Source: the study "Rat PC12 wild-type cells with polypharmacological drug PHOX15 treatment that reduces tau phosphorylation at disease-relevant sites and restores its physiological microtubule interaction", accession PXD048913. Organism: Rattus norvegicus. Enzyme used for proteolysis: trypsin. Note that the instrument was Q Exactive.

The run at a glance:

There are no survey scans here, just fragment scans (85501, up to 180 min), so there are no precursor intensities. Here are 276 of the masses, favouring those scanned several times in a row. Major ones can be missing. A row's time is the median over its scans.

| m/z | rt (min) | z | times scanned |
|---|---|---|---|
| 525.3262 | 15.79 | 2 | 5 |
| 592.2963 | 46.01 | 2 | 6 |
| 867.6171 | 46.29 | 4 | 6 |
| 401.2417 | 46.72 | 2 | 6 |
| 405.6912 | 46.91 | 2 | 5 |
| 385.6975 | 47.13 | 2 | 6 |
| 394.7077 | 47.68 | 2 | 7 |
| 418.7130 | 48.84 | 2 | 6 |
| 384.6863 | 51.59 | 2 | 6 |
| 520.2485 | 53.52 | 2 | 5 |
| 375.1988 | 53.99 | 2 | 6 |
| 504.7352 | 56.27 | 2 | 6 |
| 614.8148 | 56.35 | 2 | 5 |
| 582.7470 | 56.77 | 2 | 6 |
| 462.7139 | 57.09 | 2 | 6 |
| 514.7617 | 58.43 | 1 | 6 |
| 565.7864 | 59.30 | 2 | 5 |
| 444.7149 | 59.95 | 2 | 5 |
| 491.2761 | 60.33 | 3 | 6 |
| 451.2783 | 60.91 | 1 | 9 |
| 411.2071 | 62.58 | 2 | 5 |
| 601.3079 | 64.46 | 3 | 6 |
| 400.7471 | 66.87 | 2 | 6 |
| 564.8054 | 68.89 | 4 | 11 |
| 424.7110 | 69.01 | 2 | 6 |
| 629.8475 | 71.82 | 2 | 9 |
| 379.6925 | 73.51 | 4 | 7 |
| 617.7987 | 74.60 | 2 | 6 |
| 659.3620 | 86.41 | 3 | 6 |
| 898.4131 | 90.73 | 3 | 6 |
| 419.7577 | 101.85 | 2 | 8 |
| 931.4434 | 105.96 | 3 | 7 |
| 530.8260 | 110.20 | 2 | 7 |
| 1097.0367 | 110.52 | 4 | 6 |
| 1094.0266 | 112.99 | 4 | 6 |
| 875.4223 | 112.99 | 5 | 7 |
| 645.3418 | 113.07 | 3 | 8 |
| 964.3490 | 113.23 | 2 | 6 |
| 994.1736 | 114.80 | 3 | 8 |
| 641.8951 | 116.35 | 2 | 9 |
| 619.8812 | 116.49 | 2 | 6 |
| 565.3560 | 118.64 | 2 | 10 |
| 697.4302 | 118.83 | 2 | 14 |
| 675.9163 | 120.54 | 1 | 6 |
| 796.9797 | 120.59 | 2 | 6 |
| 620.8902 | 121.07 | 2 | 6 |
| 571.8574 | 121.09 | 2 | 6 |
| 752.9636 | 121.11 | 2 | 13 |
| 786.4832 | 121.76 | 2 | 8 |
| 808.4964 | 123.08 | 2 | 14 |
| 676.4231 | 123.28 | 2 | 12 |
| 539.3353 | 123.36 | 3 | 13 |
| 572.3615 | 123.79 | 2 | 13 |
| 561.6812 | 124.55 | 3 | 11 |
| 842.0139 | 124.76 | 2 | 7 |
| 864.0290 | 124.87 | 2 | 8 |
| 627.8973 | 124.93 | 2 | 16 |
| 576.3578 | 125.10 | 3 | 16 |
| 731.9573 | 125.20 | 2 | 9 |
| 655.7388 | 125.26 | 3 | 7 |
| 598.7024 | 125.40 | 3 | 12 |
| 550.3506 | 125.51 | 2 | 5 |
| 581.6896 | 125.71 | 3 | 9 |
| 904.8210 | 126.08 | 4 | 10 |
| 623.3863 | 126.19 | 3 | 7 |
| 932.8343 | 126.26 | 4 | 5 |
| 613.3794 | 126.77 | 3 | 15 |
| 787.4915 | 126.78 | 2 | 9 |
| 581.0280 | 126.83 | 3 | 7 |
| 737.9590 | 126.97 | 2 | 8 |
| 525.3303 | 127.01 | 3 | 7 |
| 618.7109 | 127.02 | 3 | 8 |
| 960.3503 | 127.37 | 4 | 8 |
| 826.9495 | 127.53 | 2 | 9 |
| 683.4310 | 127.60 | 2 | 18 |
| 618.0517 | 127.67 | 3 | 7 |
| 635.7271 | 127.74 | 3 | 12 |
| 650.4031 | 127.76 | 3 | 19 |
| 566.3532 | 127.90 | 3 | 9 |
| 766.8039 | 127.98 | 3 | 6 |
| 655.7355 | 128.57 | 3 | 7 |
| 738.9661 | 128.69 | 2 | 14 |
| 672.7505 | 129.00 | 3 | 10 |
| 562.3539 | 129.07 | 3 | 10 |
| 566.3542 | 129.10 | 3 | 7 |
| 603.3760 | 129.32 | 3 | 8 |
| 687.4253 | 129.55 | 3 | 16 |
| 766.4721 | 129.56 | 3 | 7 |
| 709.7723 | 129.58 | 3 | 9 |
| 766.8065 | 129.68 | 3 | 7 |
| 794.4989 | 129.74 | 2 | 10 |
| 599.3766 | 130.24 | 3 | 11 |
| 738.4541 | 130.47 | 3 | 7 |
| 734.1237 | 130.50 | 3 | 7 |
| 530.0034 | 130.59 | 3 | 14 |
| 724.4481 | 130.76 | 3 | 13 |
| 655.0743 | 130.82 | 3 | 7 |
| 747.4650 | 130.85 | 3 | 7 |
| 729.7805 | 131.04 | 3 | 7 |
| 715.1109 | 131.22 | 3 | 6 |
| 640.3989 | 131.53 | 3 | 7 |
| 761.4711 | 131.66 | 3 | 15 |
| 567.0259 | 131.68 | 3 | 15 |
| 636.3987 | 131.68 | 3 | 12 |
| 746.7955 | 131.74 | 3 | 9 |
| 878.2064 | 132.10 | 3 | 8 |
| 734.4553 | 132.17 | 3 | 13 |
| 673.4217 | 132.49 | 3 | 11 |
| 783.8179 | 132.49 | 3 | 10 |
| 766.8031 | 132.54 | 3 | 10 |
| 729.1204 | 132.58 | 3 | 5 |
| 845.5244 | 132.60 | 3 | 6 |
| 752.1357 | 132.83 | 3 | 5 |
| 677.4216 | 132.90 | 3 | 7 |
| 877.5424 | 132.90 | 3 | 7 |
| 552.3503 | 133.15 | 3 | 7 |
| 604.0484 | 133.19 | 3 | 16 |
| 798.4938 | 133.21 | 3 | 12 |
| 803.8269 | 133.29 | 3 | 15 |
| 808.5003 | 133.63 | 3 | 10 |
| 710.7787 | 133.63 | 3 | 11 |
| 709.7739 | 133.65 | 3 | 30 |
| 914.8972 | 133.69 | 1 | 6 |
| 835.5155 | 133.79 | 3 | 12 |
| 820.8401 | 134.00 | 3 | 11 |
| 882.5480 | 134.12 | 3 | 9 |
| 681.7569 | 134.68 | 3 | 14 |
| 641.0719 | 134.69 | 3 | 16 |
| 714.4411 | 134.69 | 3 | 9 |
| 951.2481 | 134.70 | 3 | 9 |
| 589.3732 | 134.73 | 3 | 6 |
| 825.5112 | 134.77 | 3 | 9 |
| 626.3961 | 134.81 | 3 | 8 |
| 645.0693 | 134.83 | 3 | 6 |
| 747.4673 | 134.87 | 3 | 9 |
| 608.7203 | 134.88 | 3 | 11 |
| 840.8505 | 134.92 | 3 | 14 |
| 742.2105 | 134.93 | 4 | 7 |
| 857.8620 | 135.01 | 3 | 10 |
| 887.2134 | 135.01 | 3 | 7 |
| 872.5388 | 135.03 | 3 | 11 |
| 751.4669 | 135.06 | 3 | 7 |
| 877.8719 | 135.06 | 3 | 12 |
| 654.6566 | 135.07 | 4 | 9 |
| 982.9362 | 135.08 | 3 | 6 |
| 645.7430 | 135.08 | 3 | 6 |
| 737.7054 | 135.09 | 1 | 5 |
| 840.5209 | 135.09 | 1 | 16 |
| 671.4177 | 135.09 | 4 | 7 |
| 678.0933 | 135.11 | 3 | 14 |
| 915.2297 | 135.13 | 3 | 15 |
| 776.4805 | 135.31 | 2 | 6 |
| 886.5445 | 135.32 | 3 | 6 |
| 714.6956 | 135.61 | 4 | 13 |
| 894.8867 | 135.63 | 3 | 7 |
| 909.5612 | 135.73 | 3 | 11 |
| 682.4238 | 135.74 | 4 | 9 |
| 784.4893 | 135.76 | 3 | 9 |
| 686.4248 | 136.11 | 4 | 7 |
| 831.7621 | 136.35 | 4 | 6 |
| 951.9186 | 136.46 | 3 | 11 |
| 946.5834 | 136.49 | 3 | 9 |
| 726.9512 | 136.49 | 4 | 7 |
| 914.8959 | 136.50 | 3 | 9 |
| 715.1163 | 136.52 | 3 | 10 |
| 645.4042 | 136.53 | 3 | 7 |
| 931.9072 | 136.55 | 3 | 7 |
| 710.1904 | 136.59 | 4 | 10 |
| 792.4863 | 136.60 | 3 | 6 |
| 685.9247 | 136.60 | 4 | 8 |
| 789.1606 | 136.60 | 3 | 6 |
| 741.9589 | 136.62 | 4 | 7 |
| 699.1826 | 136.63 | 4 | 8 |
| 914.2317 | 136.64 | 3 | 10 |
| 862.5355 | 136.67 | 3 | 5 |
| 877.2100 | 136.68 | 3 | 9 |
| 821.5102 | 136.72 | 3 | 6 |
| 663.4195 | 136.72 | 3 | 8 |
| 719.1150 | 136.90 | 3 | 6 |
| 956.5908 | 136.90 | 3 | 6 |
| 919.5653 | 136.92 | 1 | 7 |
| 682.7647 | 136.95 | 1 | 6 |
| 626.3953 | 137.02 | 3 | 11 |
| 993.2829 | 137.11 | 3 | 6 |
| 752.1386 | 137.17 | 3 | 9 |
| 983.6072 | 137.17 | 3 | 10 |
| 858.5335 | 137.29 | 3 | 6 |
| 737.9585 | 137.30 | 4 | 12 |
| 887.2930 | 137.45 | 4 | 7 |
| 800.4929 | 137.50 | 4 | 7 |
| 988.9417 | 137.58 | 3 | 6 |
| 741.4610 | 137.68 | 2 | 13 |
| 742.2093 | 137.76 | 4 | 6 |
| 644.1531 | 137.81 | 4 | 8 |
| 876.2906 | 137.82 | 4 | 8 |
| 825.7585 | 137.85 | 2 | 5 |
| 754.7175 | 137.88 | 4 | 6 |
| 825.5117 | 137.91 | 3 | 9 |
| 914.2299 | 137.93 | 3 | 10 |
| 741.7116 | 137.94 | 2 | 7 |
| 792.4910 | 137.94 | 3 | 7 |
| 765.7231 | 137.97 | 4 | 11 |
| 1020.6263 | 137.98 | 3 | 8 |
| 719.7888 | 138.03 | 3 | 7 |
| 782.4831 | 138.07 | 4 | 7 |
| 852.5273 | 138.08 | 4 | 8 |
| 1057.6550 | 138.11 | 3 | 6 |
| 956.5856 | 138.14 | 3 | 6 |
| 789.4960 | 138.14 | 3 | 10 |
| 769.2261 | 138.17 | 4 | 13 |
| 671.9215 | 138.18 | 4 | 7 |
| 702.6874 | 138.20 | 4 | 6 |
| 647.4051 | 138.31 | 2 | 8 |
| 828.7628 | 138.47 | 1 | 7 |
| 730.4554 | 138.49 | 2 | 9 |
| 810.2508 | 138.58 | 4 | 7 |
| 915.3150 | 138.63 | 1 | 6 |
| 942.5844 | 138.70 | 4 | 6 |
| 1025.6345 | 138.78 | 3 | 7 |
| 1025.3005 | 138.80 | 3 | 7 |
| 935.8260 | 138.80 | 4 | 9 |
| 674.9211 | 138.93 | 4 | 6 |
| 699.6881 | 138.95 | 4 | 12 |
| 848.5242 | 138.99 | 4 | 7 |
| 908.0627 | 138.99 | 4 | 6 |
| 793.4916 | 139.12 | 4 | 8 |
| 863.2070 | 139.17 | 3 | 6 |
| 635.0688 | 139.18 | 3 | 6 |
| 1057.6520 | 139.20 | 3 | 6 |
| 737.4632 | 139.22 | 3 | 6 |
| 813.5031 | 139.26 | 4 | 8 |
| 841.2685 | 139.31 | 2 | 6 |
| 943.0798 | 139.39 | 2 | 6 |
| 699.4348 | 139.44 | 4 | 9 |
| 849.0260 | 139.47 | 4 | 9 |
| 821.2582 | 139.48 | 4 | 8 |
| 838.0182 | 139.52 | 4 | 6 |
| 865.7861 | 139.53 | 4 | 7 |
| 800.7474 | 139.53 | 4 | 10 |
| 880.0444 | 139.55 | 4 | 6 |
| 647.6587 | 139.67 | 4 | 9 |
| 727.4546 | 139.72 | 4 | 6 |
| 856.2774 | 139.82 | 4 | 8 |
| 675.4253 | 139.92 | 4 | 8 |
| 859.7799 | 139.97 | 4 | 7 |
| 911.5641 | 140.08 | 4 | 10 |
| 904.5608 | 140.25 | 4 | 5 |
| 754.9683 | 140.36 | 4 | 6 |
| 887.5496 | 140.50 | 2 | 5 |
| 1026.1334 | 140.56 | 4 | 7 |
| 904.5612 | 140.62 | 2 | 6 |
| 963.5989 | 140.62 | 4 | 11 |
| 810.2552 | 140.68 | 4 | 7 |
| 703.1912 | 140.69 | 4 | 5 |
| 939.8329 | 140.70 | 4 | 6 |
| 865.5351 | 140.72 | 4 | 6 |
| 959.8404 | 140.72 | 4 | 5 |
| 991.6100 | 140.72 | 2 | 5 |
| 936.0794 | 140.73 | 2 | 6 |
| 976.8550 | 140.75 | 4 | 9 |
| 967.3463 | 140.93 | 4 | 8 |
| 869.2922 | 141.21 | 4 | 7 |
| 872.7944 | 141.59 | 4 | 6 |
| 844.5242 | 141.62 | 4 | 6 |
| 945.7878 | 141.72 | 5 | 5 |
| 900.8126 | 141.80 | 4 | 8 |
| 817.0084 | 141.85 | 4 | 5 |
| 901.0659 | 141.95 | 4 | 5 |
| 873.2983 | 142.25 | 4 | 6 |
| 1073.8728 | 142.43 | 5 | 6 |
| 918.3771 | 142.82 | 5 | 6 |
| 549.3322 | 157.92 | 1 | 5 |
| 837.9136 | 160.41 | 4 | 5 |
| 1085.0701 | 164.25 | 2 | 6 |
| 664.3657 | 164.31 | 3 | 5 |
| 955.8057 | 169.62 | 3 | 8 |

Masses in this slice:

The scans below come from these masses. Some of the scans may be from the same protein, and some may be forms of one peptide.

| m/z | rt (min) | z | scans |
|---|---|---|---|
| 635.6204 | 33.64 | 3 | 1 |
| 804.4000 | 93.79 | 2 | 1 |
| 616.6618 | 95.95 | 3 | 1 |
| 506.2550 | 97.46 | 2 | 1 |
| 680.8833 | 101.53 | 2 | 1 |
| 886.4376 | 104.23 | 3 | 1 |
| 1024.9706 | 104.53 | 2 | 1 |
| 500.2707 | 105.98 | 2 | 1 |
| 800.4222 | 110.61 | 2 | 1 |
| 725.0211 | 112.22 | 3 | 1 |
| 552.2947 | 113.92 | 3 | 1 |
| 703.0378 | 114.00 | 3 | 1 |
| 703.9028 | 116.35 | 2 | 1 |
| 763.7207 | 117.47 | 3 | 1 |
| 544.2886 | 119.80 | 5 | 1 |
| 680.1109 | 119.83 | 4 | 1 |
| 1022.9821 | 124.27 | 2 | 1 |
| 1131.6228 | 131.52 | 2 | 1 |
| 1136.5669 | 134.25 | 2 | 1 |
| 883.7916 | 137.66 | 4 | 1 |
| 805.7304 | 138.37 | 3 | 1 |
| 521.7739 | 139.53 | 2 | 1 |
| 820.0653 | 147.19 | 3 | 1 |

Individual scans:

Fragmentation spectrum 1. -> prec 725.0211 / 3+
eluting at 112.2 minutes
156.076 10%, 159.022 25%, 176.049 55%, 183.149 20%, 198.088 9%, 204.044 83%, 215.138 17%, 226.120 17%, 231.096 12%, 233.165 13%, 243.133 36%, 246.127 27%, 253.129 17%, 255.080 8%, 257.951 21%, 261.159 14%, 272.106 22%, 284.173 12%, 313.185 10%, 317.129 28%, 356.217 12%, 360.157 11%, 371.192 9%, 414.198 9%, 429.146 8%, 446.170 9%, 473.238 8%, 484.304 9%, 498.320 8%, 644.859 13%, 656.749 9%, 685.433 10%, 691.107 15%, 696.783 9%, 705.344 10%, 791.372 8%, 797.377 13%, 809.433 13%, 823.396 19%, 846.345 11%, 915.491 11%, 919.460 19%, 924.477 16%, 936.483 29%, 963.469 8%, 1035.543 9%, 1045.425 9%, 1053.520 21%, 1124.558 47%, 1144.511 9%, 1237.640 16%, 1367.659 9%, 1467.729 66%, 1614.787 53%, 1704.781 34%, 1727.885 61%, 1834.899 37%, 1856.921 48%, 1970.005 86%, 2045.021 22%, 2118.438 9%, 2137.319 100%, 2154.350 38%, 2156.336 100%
Proposed sequence: (+43.01)-C(+57.02)LELFTELAEDKENYKK
Conf.: 0.90
Peak annotations: 176.049 [a1]; 204.044 [b1]; 317.129 [b2]; 356.217 [internal LEL]; 446.170 [b3]; 924.477 [y7]; 1053.520 [y8]; 1124.558 [y9]; 1237.640 [y10]; 1467.729 [y12]; 1614.787 [y13]; 1727.885 [y14]; 1856.921 [y15]; 1970.005 [y16]

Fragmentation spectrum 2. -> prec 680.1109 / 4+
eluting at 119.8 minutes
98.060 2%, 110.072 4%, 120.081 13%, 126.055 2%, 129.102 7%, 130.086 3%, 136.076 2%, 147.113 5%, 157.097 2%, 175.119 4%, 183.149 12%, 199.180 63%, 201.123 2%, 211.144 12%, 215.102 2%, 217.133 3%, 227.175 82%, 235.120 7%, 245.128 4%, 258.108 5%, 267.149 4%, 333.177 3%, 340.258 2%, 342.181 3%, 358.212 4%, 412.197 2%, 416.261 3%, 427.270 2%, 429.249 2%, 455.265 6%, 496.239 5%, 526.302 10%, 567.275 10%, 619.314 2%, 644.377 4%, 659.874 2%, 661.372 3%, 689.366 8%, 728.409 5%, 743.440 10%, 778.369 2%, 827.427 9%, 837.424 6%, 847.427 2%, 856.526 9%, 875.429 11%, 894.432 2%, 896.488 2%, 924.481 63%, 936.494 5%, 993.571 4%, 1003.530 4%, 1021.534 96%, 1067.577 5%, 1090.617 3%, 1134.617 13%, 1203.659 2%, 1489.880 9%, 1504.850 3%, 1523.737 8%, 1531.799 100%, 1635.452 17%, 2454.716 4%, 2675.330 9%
Proposed sequence: NLVDFTFVENVVHGHILAAEHLSR
Conf.: 0.90
Peak annotations: 110.072 [immonium H]; 120.081 [immonium F]; 175.119 [y1]; 245.128 [y2-NH3]; 358.212 [y3-NH3]; 837.424 [b7]; 896.488 [y8]; 936.494 [b8]; 1003.530 [b18²⁺]; 1203.659 [y11]
Further peaks fit a co-eluting peptide: IIIPPFLAYGEK, charge 2, m/z 680.90; its peaks: 147.113 [y1]; 227.175 [b2]; 333.177 [y3]; 340.258 [b3]; 496.239 [y4]; 567.275 [y5]; 827.427 [y7]; 924.481 [y8]; 1021.534 [y9]; 1134.617 [y10]

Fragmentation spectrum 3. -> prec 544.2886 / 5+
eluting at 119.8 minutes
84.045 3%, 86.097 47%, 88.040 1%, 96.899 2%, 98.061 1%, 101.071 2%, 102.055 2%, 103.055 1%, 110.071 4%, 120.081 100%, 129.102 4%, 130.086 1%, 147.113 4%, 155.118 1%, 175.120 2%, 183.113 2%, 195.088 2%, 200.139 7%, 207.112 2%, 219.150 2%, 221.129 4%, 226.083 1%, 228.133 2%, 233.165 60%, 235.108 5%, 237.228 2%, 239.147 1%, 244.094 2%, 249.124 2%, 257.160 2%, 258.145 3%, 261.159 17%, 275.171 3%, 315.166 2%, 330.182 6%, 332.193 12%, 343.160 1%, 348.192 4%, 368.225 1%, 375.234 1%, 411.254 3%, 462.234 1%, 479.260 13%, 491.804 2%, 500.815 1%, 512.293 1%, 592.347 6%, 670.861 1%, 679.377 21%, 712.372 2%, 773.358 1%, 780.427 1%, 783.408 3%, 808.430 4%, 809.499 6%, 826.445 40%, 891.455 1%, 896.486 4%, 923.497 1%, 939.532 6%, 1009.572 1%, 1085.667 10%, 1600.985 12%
Proposed sequence: NLVDFTFVENVVHGHILAAEHLSR
Conf.: 0.90
Peak annotations: 84.045 [immonium E-H2O]; 86.097 [immonium L/I]; 88.040 [immonium D]; 102.055 [immonium E]; 110.071 [immonium H]; 120.081 [immonium F]; 175.120 [y1]; 200.139 [a2]; 228.133 [b2]; 330.182 [internal TFV-H2O]; 343.160 [internal VEN]; 348.192 [internal TFV]; 375.234 [y3]; 512.293 [y4]; 670.861 [y12²⁺]; 712.372 [y6]; 783.408 [y7]; 896.486 [y8]; 1009.572 [y9]
Further peaks fit a co-eluting peptide: FLFSLFGQK, charge 2, m/z 543.80; its peaks: 147.113 [y1]; 261.159 [b2]; 275.171 [y2]; 332.193 [y3]; 479.260 [y4]; 592.347 [y5]; 679.377 [y6]; 826.445 [y7]; 939.532 [y8]

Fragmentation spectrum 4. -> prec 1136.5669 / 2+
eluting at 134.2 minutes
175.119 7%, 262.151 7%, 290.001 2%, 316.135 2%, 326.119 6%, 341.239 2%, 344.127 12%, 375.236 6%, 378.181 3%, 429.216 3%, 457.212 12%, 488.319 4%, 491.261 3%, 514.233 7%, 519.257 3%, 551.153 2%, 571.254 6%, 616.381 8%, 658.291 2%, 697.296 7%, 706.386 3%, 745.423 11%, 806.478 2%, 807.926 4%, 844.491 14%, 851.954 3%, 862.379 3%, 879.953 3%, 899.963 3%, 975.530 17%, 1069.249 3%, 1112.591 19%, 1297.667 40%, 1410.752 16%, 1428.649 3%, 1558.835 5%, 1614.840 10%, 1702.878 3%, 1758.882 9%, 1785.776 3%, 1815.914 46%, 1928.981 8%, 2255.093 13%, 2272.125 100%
Proposed sequence: C(+39.99)TVIGGSGFLGQHMVEQLLSR
Conf.: 0.70
Peak annotations: 175.119 [y1]; 262.151 [y2]; 316.135 [a3]; 326.119 [b3-H2O]; 344.127 [b3]; 375.236 [y3]; 429.216 [a4]; 457.212 [b4]; 488.319 [y4]; 514.233 [b5]; 571.254 [b6]; 616.381 [y5]; 658.291 [b7]; 697.296 [b8-H2O]; 745.423 [y6]; 807.926 [y14²⁺]; 844.491 [y7]; 862.379 [b9]; 879.953 [y16²⁺]; 975.530 [y8]; 1112.591 [y9]; 1297.667 [y11]; 1410.752 [y12]; 1428.649 [b14]; 1614.840 [y14]; 1758.882 [y16]; 1815.914 [y17]; 1928.981 [y18]; 2272.125 [p]

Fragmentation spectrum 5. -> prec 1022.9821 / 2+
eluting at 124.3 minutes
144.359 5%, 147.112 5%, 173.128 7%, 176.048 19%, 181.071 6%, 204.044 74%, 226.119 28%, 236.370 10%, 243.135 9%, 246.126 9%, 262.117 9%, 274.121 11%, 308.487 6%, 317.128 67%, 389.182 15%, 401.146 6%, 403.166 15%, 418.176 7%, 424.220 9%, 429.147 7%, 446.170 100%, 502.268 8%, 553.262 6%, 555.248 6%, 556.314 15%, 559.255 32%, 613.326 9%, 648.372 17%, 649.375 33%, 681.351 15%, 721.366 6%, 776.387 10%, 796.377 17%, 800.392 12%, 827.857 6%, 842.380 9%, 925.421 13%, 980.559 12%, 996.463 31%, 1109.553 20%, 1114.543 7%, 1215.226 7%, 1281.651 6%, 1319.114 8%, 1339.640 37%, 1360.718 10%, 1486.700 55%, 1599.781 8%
Relative to scan 1, this peptide measures about 128.09 Da lighter. The peaks in common include that scan's b1, b2 and b3. Moved by the same mass: scan 1's y7 to 796.377 (y6 here), y8 to 925.421 (y7 here), y9 to 996.463 (y8 here), y10 to 1109.553 (y9 here), y12 to 1339.640 (y11 here).
Proposed sequence: (+43.01)-C(+57.02)LELFTELAEDKENYK
Conf.: 0.90
Peak annotations: 147.112 [y1]; 176.048 [a1]; 204.044 [b1]; 243.135 [internal LE]; 317.128 [b2]; 418.176 [a3]; 424.220 [y3]; 446.170 [b3]; 553.262 [y4]; 559.255 [b4]; 681.351 [y5]; 796.377 [y6]; 800.392 [y13²⁺]; 925.421 [y7]; 996.463 [y8]; 1109.553 [y9]; 1339.640 [y11]; 1486.700 [y12]; 1599.781 [y13]

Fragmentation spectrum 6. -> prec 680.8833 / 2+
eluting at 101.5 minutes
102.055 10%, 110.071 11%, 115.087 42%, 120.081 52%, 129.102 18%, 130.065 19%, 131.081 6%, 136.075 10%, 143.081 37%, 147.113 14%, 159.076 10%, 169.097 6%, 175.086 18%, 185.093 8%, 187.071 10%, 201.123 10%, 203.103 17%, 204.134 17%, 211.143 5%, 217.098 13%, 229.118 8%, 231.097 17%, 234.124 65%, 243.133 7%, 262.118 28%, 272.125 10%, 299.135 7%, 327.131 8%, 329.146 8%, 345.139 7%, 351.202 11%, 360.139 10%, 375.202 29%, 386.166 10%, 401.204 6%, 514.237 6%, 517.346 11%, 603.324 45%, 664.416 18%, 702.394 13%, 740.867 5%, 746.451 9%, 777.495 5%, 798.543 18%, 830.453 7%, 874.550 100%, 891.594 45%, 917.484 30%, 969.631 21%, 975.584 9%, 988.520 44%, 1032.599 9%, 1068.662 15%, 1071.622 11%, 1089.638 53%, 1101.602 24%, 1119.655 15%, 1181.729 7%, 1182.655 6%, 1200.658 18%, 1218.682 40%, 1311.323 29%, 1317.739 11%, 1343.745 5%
Proposed sequence: (+43.01)-VEGGTPLFTLRK
Conf.: 0.85
Peak annotations: 102.055 [immonium E]; 115.087 [a1]; 120.081 [immonium F]; 129.102 [y1-H2O]; 143.081 [b1]; 147.113 [y1]; 272.125 [b2]; 329.146 [b3]; 345.139 [internal EGGT]; 386.166 [b4]; 517.346 [y4]; 664.416 [y5]; 777.495 [y6]; 874.550 [y7]; 975.584 [y8]; 1071.622 [y10-H2O]; 1089.638 [y10]; 1200.658 [y11-H2O]; 1218.682 [y11]

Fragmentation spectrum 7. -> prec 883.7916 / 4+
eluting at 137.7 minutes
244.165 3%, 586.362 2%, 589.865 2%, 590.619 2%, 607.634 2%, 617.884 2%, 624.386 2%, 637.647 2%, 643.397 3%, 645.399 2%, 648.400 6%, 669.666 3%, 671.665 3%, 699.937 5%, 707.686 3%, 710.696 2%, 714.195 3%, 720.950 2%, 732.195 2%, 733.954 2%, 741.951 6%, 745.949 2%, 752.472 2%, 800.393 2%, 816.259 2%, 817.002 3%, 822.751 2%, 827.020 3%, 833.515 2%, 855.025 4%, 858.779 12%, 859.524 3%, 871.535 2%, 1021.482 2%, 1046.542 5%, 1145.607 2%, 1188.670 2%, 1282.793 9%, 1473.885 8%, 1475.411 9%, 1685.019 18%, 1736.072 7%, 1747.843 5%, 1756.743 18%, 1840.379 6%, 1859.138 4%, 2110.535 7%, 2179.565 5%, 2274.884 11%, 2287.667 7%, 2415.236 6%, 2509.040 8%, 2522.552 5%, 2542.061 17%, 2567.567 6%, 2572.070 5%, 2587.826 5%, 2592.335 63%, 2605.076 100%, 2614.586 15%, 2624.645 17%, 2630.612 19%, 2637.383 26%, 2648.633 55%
Proposed sequence: no confident match

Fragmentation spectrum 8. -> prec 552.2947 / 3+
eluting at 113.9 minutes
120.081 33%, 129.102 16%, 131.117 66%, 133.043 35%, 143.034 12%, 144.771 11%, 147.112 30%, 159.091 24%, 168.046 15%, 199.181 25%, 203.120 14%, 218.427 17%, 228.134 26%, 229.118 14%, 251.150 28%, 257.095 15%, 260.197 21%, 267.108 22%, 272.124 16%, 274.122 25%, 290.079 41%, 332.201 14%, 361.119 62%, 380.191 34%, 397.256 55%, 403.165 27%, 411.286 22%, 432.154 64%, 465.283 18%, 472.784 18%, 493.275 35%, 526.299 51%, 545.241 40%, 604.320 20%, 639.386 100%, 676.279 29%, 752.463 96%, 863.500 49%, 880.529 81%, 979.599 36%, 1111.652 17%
Proposed sequence: LC(+57.02)EAAMVQILEHLK
Conf.: 0.99
Peak annotations: 129.102 [y1-H2O]; 133.043 [immonium C(cam)]; 147.112 [y1]; 228.134 [internal VQ]; 251.150 [internal HL]; 260.197 [y2]; 267.108 [internal EH]; 272.124 [internal EAA]; 274.122 [b2]; 290.079 [internal C(+57.02)E]; 361.119 [internal C(+57.02)EA]; 380.191 [internal LEH]; 397.256 [y3]; 403.165 [b3]; 432.154 [internal C(+57.02)EAA]; 493.275 [internal ILEH]; 526.299 [y4]; 545.241 [b5]; 639.386 [y5]; 676.279 [b6]; 752.463 [y6]; 863.500 [y7-NH3]; 880.529 [y7]; 979.599 [y8]

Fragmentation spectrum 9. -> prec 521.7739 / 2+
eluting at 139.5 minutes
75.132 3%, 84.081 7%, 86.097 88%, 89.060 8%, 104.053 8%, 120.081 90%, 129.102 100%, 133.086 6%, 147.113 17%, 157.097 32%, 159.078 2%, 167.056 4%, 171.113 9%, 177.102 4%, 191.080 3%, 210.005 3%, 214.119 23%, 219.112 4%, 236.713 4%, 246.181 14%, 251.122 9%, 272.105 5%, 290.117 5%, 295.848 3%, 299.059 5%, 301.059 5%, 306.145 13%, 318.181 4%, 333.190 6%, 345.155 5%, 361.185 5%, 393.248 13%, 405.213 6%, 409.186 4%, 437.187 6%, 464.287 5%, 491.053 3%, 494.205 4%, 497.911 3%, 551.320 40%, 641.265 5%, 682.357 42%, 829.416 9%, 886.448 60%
Proposed sequence: (+43.01)-LGFMSAFVK
Conf.: 0.85
Peak annotations: 84.081 [immonium K-NH3]; 86.097 [immonium L/I]; 104.053 [immonium M]; 120.081 [immonium F]; 129.102 [a1]; 147.113 [y1]; 157.097 [b1]; 159.078 [internal SA]; 214.119 [b2]; 219.112 [internal AF]; 246.181 [y2]; 272.105 [internal MSA-H2O]; 290.117 [internal MSA]; 306.145 [internal SAF]; 318.181 [internal AFV]; 333.190 [a3]; 361.185 [b3]; 393.248 [y3]; 405.213 [internal SAFV]; 437.187 [internal FMSA]; 464.287 [y4]; 551.320 [y5]; 682.357 [y6]; 829.416 [y7]; 886.448 [y8]

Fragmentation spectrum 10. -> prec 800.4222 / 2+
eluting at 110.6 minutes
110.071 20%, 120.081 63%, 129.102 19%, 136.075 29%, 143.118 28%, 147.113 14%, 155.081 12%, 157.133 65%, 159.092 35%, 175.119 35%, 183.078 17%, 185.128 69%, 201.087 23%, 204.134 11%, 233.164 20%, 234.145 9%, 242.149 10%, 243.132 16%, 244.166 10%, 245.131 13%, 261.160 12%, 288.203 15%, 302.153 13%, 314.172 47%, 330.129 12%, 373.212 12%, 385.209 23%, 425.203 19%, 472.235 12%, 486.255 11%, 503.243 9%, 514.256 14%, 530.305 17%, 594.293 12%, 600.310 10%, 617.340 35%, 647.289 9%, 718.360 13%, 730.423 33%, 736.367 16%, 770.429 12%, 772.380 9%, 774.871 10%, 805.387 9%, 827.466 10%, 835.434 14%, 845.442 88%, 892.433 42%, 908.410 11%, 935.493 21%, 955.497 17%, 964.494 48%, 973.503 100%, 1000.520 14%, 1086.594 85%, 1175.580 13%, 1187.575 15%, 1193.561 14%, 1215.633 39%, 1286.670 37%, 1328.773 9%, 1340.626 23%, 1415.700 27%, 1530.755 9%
Proposed sequence: ALEAELQDLSNQLR
Conf.: 0.99
Peak annotations: 157.133 [a2]; 175.119 [y1]; 183.078 [internal EA-H2O]; 185.128 [b2]; 201.087 [internal EA]; 242.149 [internal LQ]; 243.132 [internal LE]; 288.203 [y2]; 314.172 [b3]; 330.129 [internal EAE]; 385.209 [b4]; 486.255 [a5]; 514.256 [b5]; 530.305 [y4]; 600.310 [y5-NH3]; 617.340 [y5]; 730.423 [y6]; 845.442 [y7]; 955.497 [y8-H2O]; 973.503 [y8]; 1086.594 [y9]; 1215.633 [y10]; 1286.670 [y11]; 1415.700 [y12]

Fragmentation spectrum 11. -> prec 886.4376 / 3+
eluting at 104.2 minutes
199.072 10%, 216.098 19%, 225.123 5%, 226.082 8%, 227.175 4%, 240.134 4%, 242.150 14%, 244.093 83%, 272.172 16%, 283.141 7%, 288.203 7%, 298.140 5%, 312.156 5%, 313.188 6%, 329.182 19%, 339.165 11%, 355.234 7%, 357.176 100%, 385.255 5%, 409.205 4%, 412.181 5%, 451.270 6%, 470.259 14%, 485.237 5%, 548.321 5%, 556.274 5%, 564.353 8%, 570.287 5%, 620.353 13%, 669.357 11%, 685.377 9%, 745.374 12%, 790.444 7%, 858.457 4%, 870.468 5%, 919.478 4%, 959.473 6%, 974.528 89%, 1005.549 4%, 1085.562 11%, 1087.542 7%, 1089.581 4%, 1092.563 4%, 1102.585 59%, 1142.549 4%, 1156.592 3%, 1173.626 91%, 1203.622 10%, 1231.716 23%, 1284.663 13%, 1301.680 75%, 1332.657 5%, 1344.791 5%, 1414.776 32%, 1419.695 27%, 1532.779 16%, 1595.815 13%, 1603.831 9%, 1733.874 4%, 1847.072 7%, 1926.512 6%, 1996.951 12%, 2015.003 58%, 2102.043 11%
Proposed sequence: NELQASPGQEALSENLGSFHYLPR
Conf.: 0.99
Peak annotations: 216.098 [a2]; 226.082 [b2-H2O]; 242.150 [internal LQ]; 244.093 [b2]; 272.172 [y2]; 283.141 [internal PGQ]; 313.188 [internal LQA]; 329.182 [a3]; 339.165 [b3-H2O]; 357.176 [b3]; 385.255 [y3]; 412.181 [internal PGQE]; 485.237 [b4]; 548.321 [y4]; 556.274 [b5]; 685.377 [y5]; 919.478 [y7]; 959.473 [y17²⁺]; 1089.581 [y9]; 1142.549 [y21-NH3²⁺]; 1203.622 [y10]; 1332.657 [y11]; 1419.695 [y12]; 1532.779 [y13]; 1603.831 [y14]; 1996.951 [y18-H2O]; 2015.003 [y18]; 2102.043 [y19]
Further peaks fit a co-eluting peptide: NELLQAQSPPELYLR, charge 2, m/z 885.98; its peaks: 288.203 [y2]; 470.259 [b4]; 564.353 [y4]; 669.357 [b6]; 790.444 [y6]; 974.528 [y8]; 1102.585 [y9]; 1173.626 [y10]; 1301.680 [y11]; 1414.776 [y12]

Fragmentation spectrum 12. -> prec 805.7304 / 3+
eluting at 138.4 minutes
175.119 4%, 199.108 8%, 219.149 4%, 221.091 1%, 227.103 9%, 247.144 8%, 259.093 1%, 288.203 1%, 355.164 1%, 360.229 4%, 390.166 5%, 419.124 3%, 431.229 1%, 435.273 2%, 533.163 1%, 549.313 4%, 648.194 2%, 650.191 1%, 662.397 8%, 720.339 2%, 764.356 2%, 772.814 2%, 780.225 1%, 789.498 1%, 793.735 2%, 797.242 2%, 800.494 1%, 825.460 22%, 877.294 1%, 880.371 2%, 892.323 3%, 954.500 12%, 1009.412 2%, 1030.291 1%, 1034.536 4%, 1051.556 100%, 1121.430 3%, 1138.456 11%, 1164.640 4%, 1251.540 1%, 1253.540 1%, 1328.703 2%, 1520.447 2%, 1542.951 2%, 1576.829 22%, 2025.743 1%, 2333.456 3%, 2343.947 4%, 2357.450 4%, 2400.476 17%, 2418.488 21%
Proposed sequence: VFIMDNC(+57.02)EELIPEYLNFIR
Conf.: 0.99
Peak annotations: 175.119 [y1]; 199.108 [internal PE-CO]; 219.149 [a2]; 227.103 [internal PE]; 247.144 [b2]; 259.093 [internal EE]; 288.203 [y2]; 360.229 [b3]; 390.166 [internal PEY]; 419.124 [internal C(+57.02)EE]; 435.273 [y3]; 533.163 [internal NC(+57.02)EE]; 549.313 [y4]; 662.397 [y5]; 720.339 [b6]; 764.356 [internal PEYLNF]; 825.460 [y6]; 880.371 [b7]; 954.500 [y7]; 1009.412 [b8]; 1034.536 [y8-NH3]; 1051.556 [y8]; 1121.430 [b9-NH3]; 1138.456 [b9]; 1164.640 [y9]; 1251.540 [b10]

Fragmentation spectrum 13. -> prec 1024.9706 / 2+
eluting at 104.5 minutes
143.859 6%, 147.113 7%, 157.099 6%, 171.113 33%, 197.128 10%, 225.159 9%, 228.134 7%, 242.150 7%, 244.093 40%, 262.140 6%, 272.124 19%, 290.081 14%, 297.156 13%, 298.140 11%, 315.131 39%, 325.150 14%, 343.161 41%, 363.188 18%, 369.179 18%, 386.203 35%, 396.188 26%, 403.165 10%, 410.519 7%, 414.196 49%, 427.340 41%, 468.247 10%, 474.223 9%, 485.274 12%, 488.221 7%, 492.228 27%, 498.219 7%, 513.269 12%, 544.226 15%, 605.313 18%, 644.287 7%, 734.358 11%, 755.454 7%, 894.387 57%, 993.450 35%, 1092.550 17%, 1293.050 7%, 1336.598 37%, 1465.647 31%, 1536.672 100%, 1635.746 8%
Proposed sequence: AVGDAVAEDEVVC(+57.02)EIETDK
Conf.: 0.99
Peak annotations: 147.113 [y1]; 157.099 [internal VG]; 171.113 [b2]; 228.134 [b3]; 242.150 [internal AVA]; 244.093 [internal GDA]; 262.140 [y2]; 272.124 [internal VGD]; 290.081 [internal C(+57.02)E]; 325.150 [b4-H2O]; 343.161 [b4]; 363.188 [y3]; 386.203 [a5]; 396.188 [b5-H2O]; 403.165 [internal C(+57.02)EI]; 414.196 [b5]; 474.223 [y4-H2O]; 485.274 [a6]; 488.221 [internal EVVC(+57.02)]; 492.228 [y4]; 513.269 [b6]; 605.313 [y5]; 734.358 [y6]; 894.387 [y7]; 993.450 [y8]; 1336.598 [y11]; 1465.647 [y12]; 1536.672 [y13]; 1635.746 [y14]

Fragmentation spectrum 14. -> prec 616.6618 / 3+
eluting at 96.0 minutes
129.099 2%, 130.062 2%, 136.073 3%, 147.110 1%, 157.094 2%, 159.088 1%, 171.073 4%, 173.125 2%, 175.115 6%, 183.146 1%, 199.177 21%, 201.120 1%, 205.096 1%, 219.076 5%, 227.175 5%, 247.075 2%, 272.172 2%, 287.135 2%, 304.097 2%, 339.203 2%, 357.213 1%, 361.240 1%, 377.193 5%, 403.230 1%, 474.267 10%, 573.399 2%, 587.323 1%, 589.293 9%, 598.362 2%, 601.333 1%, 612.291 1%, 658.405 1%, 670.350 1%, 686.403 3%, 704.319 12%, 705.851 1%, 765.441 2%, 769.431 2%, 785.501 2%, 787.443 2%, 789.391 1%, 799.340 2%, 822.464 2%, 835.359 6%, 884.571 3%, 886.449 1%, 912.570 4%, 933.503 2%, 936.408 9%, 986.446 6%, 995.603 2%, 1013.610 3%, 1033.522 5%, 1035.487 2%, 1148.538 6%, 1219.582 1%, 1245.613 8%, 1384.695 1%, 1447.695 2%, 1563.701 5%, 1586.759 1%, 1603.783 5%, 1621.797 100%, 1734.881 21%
Proposed sequence: LIGYRPLVTMDDAVER
Conf.: 0.99
Peak annotations: 136.073 [immonium Y]; 227.175 [b2]; 247.075 [internal MD]; 287.135 [y2-NH3]; 377.193 [internal GYR]; 403.230 [y3]; 474.267 [y4]; 589.293 [y5]; 704.319 [y6]; 835.359 [y7]; 884.571 [a8]; 912.570 [b8]; 936.408 [y8]; 995.603 [b9-H2O]; 1013.610 [b9]; 1245.613 [y11]; 1384.695 [y12-NH3]; 1603.783 [y14-H2O]; 1621.797 [y14]; 1734.881 [y15]

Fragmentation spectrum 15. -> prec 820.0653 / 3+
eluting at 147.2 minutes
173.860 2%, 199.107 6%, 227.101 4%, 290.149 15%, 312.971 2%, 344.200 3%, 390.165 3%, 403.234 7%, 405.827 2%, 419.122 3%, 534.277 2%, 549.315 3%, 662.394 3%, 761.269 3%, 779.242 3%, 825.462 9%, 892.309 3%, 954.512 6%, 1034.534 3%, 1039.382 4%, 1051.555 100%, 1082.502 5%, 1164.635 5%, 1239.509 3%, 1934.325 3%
Compared with scan 12, the neutral mass is about 43.00 Da heavier. Shared peaks include that scan's y4, y5, y6, y7, y8 and y9. Moved by the same mass: scan 12's b2 to 290.149, b3 to 403.234.
Proposed sequence: (+43.01)-VFIMDNC(+57.02)EELIPEYLNFIR
Conf.: 0.85
Peak annotations: 199.107 [internal PE-CO]; 227.101 [internal PE]; 290.149 [b2]; 390.165 [internal PEY]; 403.234 [b3]; 419.122 [internal C(+57.02)EE]; 534.277 [b4]; 549.315 [y4]; 662.394 [y5]; 825.462 [y6]; 954.512 [y7]; 1034.534 [y8-NH3]; 1051.555 [y8]; 1164.635 [y9]

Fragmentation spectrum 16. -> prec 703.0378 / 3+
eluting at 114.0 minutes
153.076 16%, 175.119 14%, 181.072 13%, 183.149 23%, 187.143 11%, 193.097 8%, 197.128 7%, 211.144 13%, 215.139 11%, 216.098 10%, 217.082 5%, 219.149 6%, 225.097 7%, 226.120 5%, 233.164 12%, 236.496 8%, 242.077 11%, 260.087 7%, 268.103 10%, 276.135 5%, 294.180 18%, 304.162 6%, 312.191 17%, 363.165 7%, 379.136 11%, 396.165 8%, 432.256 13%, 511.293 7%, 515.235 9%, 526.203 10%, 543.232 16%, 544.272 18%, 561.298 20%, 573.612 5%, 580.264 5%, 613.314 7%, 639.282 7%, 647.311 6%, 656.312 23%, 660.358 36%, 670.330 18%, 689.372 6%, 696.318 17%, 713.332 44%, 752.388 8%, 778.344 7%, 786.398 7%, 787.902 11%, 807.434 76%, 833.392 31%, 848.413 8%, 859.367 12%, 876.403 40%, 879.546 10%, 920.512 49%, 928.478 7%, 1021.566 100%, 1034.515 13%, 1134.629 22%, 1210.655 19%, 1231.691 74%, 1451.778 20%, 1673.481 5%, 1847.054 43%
Proposed sequence: (+43.01)-HSQFIGYPITLFVEKER
Conf.: 0.90
Peak annotations: 153.076 [a1]; 175.119 [y1]; 181.072 [b1]; 183.149 [internal PI-CO]; 187.143 [internal IT-CO]; 197.128 [internal IT-H2O]; 211.144 [internal PI]; 215.139 [internal IT]; 216.098 [internal SQ]; 268.103 [b2]; 276.135 [internal QF]; 294.180 [internal PIT-H2O]; 304.162 [y2]; 312.191 [internal PIT]; 363.165 [internal SQF]; 379.136 [b3-NH3]; 396.165 [b3]; 432.256 [y3]; 511.293 [y8²⁺]; 515.235 [a4]; 526.203 [b4-NH3]; 543.232 [b4]; 544.272 [y4-NH3]; 561.298 [y4]; 639.282 [b5-NH3]; 656.312 [b5]; 660.358 [y5]; 689.372 [y11-NH3²⁺]; 696.318 [b6-NH3]; 713.332 [b6]; 807.434 [y6]; 859.367 [b7-NH3]; 876.403 [b7]; 920.512 [y7]; 1021.566 [y8]; 1231.691 [y10]; 1451.778 [y12]

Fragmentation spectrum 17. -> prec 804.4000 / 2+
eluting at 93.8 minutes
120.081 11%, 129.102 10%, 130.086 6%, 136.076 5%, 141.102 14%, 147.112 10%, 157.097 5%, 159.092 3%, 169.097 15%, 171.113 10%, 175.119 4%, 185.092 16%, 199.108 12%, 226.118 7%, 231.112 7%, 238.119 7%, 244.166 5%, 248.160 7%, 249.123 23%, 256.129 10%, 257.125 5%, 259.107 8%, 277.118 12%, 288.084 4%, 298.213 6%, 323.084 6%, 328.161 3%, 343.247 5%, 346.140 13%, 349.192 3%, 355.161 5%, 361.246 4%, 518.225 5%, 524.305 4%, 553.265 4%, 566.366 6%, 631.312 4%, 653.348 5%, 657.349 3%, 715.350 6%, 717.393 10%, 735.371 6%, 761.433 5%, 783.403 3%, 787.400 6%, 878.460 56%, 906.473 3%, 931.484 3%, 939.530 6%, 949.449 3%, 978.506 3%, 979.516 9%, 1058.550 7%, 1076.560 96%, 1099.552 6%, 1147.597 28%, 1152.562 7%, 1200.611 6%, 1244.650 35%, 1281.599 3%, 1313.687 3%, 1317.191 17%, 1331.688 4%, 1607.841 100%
Proposed sequence: EFSPAPTPQEYLTK
Conf.: 0.99
Peak annotations: 120.081 [immonium F]; 129.102 [y1-H2O]; 130.086 [y1-NH3]; 136.076 [immonium Y]; 141.102 [internal PA-CO]; 147.112 [y1]; 157.097 [internal SP-CO]; 169.097 [internal PA]; 171.113 [internal PT-CO]; 185.092 [internal SP]; 199.108 [internal PT]; 226.118 [internal PQ]; 238.119 [internal SPA-H2O]; 248.160 [y2]; 249.123 [a2]; 256.129 [internal SPA]; 259.107 [b2-H2O]; 277.118 [b2]; 346.140 [b3-H2O]; 355.161 [internal PQE]; 361.246 [y3]; 518.225 [internal PQEY]; 524.305 [y4]; 631.312 [internal PQEYL]; 653.348 [y5]; 878.460 [y7]; 979.516 [y8]; 1058.550 [y9-H2O]; 1076.560 [y9]; 1147.597 [y10]; 1244.650 [y11]; 1331.688 [y12]

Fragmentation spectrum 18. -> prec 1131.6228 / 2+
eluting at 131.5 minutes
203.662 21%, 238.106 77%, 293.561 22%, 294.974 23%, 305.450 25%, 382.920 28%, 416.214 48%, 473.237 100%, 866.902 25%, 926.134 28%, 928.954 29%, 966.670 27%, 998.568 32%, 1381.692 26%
Proposed sequence: TSVQVPSPANGIIEALLVPDGGK
Conf.: 0.60
Peak annotations: 416.214 [b4]; 473.237 [y5]; 998.568 [y10]

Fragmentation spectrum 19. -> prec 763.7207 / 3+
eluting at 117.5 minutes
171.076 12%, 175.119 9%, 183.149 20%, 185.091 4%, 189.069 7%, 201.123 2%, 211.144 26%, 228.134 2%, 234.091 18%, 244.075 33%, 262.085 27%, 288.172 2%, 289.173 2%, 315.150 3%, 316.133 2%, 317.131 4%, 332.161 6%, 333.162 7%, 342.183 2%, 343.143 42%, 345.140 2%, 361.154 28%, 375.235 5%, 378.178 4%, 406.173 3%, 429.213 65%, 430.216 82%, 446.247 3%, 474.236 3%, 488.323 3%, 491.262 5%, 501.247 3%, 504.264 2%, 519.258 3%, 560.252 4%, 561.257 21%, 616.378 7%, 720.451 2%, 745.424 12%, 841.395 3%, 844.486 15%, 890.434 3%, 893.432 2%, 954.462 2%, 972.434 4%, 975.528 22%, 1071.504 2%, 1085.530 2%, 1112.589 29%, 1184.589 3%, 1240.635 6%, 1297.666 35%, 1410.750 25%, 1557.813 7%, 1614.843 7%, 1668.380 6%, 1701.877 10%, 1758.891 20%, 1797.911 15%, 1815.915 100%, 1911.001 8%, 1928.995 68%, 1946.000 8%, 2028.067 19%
Proposed sequence: C(+57.02)TVIGGSGFLGQHMVEQLLSR
Conf.: 0.99
Peak annotations: 175.119 [y1]; 201.123 [internal TV]; 228.134 [internal IGG]; 234.091 [a2]; 244.075 [b2-H2O]; 262.085 [b2]; 333.162 [a3]; 343.143 [b3-H2O]; 361.154 [b3]; 375.235 [y3]; 474.236 [b4]; 488.323 [y4]; 616.378 [y5]; 745.424 [y6]; 844.486 [y7]; 975.528 [y8]; 1112.589 [y9]; 1240.635 [y10]; 1297.666 [y11]; 1410.750 [y12]; 1557.813 [y13]; 1614.843 [y14]; 1701.877 [y15]; 1758.891 [y16]; 1797.911 [y17-H2O]; 1815.915 [y17]; 1911.001 [y18-H2O]; 1928.995 [y18]; 2028.067 [y19]

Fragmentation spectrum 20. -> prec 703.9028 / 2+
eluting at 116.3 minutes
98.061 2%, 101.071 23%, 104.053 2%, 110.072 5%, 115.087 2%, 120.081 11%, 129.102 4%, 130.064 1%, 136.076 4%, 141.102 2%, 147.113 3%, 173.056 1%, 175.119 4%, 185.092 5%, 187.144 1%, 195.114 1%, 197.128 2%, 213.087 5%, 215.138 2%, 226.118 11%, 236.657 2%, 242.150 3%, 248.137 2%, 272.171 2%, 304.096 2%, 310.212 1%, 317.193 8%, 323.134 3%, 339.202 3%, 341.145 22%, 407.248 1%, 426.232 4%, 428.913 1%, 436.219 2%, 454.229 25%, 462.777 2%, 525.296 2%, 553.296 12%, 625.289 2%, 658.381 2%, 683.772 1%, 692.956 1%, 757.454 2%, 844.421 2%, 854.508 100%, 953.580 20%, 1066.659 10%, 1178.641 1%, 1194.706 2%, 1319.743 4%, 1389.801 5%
Proposed sequence: DPQLVPVLIDAAR
Conf.: 0.99
Peak annotations: 101.071 [immonium Q]; 175.119 [y1]; 185.092 [a2]; 197.128 [internal VP]; 213.087 [b2]; 226.118 [internal PQ]; 242.150 [internal QL]; 310.212 [internal LVP]; 317.193 [y3]; 323.134 [b3-H2O]; 339.202 [internal PQL]; 341.145 [b3]; 426.232 [a4]; 436.219 [b4-H2O]; 454.229 [b4]; 553.296 [b5]; 658.381 [y6]; 757.454 [y7]; 854.508 [y8]; 953.580 [y9]; 1066.659 [y10]; 1194.706 [y11]

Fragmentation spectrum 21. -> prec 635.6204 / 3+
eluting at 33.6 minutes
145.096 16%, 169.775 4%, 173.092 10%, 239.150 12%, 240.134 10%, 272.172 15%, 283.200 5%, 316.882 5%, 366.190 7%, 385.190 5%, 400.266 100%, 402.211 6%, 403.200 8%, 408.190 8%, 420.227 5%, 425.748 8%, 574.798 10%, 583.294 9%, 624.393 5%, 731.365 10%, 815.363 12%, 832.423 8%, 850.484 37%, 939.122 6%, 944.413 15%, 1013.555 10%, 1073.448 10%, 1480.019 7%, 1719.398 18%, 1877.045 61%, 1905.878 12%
Proposed sequence: TAQRDNEEETTDDPRK
Conf.: 0.90
Peak annotations: 145.096 [a2]; 173.092 [b2]; 366.190 [y6²⁺]; 400.266 [y3]; 408.190 [b7²⁺]; 731.365 [y6]; 815.363 [b7]; 832.423 [y7]; 944.413 [b8]; 1073.448 [b9]

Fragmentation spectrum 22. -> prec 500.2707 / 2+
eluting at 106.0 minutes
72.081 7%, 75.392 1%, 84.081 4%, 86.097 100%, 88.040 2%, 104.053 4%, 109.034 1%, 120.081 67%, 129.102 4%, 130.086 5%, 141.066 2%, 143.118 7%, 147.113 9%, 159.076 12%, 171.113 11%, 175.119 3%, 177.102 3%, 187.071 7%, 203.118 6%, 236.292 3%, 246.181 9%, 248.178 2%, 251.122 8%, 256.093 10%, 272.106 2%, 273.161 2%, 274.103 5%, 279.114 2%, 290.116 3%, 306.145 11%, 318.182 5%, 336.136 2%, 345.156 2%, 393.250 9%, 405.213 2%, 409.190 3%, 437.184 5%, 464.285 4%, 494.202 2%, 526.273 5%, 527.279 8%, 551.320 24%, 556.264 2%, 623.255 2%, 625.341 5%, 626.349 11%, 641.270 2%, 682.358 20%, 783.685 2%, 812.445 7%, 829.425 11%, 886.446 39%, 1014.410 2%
Against scan 9, this peptide measures about 43.01 Da lighter. Recurring here: that scan's y1, y2, y3, y4, y5, y6, y7 and y8. Moved by the same mass: that scan's b2 to 171.113, b3 to 318.182.
Proposed sequence: LGFMSAFVK
Conf.: 0.99
Peak annotations: 72.081 [immonium V]; 84.081 [immonium K-NH3]; 86.097 [immonium L/I]; 104.053 [immonium M]; 120.081 [immonium F]; 129.102 [y1-H2O]; 130.086 [y1-NH3]; 141.066 [internal SA-H2O]; 143.118 [a2]; 147.113 [y1]; 159.076 [internal SA]; 171.113 [b2]; 246.181 [y2]; 251.122 [internal FM-CO]; 272.106 [internal MSA-H2O]; 279.114 [internal FM]; 290.116 [internal MSA]; 306.145 [internal SAF]; 318.182 [b3]; 336.136 [internal GFM]; 393.250 [y3]; 405.213 [internal SAFV]; 437.184 [internal FMSA]; 464.285 [y4]; 551.320 [y5]; 682.358 [y6]; 829.425 [y7]; 886.446 [y8]

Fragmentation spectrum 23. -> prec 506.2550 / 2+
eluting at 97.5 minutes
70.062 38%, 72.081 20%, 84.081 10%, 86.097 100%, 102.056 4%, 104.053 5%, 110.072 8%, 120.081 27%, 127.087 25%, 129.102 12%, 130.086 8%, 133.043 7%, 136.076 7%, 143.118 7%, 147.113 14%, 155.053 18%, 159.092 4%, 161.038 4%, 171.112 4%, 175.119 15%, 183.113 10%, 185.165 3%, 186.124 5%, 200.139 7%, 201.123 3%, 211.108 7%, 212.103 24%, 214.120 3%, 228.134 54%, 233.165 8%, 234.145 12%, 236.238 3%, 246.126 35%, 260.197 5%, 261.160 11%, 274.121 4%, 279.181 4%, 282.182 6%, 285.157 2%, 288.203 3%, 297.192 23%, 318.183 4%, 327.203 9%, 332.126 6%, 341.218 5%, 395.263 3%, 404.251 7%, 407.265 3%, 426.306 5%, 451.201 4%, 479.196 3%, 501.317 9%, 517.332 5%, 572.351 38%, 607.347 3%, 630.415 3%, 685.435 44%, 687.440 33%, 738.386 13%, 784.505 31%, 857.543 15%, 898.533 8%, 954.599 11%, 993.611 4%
Proposed sequence: C(+57.02)IMEAFIK
Conf.: 0.98
Peak annotations: 84.081 [immonium K-NH3]; 86.097 [immonium L/I]; 102.056 [immonium E]; 104.053 [immonium M]; 120.081 [immonium F]; 129.102 [y1-H2O]; 130.086 [y1-NH3]; 133.043 [a1]; 147.113 [y1]; 246.126 [a2]; 260.197 [y2]; 274.121 [b2]; 332.126 [internal MEA]; 407.265 [y3]; 479.196 [internal MEAF]; 607.347 [y5]; 738.386 [y6]
Further peaks fit a co-eluting peptide: GPGIGLLGISK, charge 2, m/z 506.32; its peaks: 212.103 [b3]; 234.145 [y2]; 404.251 [y4]; 517.332 [y5]; 630.415 [y6]; 687.440 [y7]; 857.543 [y9]; 954.599 [y10]

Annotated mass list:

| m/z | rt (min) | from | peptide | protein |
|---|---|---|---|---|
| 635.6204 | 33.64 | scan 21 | TAQRDNEEETTDDPRK | Cdc5l |
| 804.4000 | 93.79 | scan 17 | EFSPAPTPQEYLTK | Ttc27 |
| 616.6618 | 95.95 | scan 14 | LIGYRPLVTMDDAVER | Nsdhl |
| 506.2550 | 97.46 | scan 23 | C(+57.02)IMEAFIK | VPS35 endosomal protein-sorting factor-like (A6I8J3) |
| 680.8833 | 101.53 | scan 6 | (+43.01)-VEGGTPLFTLRK | Dlst |
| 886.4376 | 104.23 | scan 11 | NELQASPGQEALSENLGSFHYLPR | Ercc6l |
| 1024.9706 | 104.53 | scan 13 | AVGDAVAEDEVVC(+57.02)EIETDK | Dlst |
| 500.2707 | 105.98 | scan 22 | LGFMSAFVK | Dlst |
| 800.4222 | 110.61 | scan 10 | ALEAELQDLSNQLR | Ttc27 |
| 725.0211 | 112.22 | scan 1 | (+43.01)-C(+57.02)LELFTELAEDKENYKK | Hsp90aa1 |
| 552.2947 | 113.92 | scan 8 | LC(+57.02)EAAMVQILEHLK | VPS35 endosomal protein-sorting factor-like (A6I8J3) |
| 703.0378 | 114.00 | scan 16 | (+43.01)-HSQFIGYPITLFVEKER | Hsp90aa1 |
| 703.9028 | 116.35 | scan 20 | DPQLVPVLIDAAR | Nsdhl |
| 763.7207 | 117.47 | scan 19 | C(+57.02)TVIGGSGFLGQHMVEQLLSR | Nsdhl |
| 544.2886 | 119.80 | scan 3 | NLVDFTFVENVVHGHILAAEHLSR | Nsdhl |
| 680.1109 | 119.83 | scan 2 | NLVDFTFVENVVHGHILAAEHLSR | Nsdhl |
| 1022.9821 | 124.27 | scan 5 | (+43.01)-C(+57.02)LELFTELAEDKENYK | Hsp90aa1 |
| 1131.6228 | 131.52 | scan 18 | TSVQVPSPANGIIEALLVPDGGK (uncertain) | Dlst, if the peptide is right |
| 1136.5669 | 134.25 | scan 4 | C(+39.99)TVIGGSGFLGQHMVEQLLSR (uncertain) | Nsdhl, if the peptide is right |
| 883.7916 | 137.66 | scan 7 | unknown | - |
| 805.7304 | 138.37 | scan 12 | VFIMDNC(+57.02)EELIPEYLNFIR | Hsp90aa1 |
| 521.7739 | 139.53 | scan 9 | (+43.01)-LGFMSAFVK | Dlst |
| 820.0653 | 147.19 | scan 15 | (+43.01)-VFIMDNC(+57.02)EELIPEYLNFIR | Hsp90aa1 |

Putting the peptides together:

- Scans 1, 5, 12, 15 and 16: 4 peptides of Heat shock protein HSP 90-alpha (Hsp90aa1, P82995). These scans cover residues 210-226, 369-387 and 421-437 of its 733 residues.
- Scans 2, 3, 14, 19 and 20: 4 peptides of Sterol-4-alpha-carboxylate 3-dehydrogenase, decarboxylating (Nsdhl, Q5PPL3). These scans cover residues 29-49, 197-209, 222-245 and 335-350 of its 362 residues. Scan 4 may belong here too.
- Scans 6, 9, 13 and 22: 3 peptides of Dihydrolipoyllysine-residue succinyltransferase component of 2-oxoglutarate dehydrogenase complex, mitochondrial (Dlst, Q01205). These scans cover residues 93-111, 135-146 and 279-287 of its 454 residues. Scan 18 may belong here too.
- Scans 8 and 23: 2 peptides of VPS35 endosomal protein-sorting factor-like (LOC361635, A6I8J3). These scans cover residues 337-344 and 612-625 of its 712 residues.
- Scans 10 and 17: 2 peptides of Tetratricopeptide repeat protein 27 (Ttc27, D3ZTG2). These scans cover residues 304-317 and 831-844 of its 854 residues.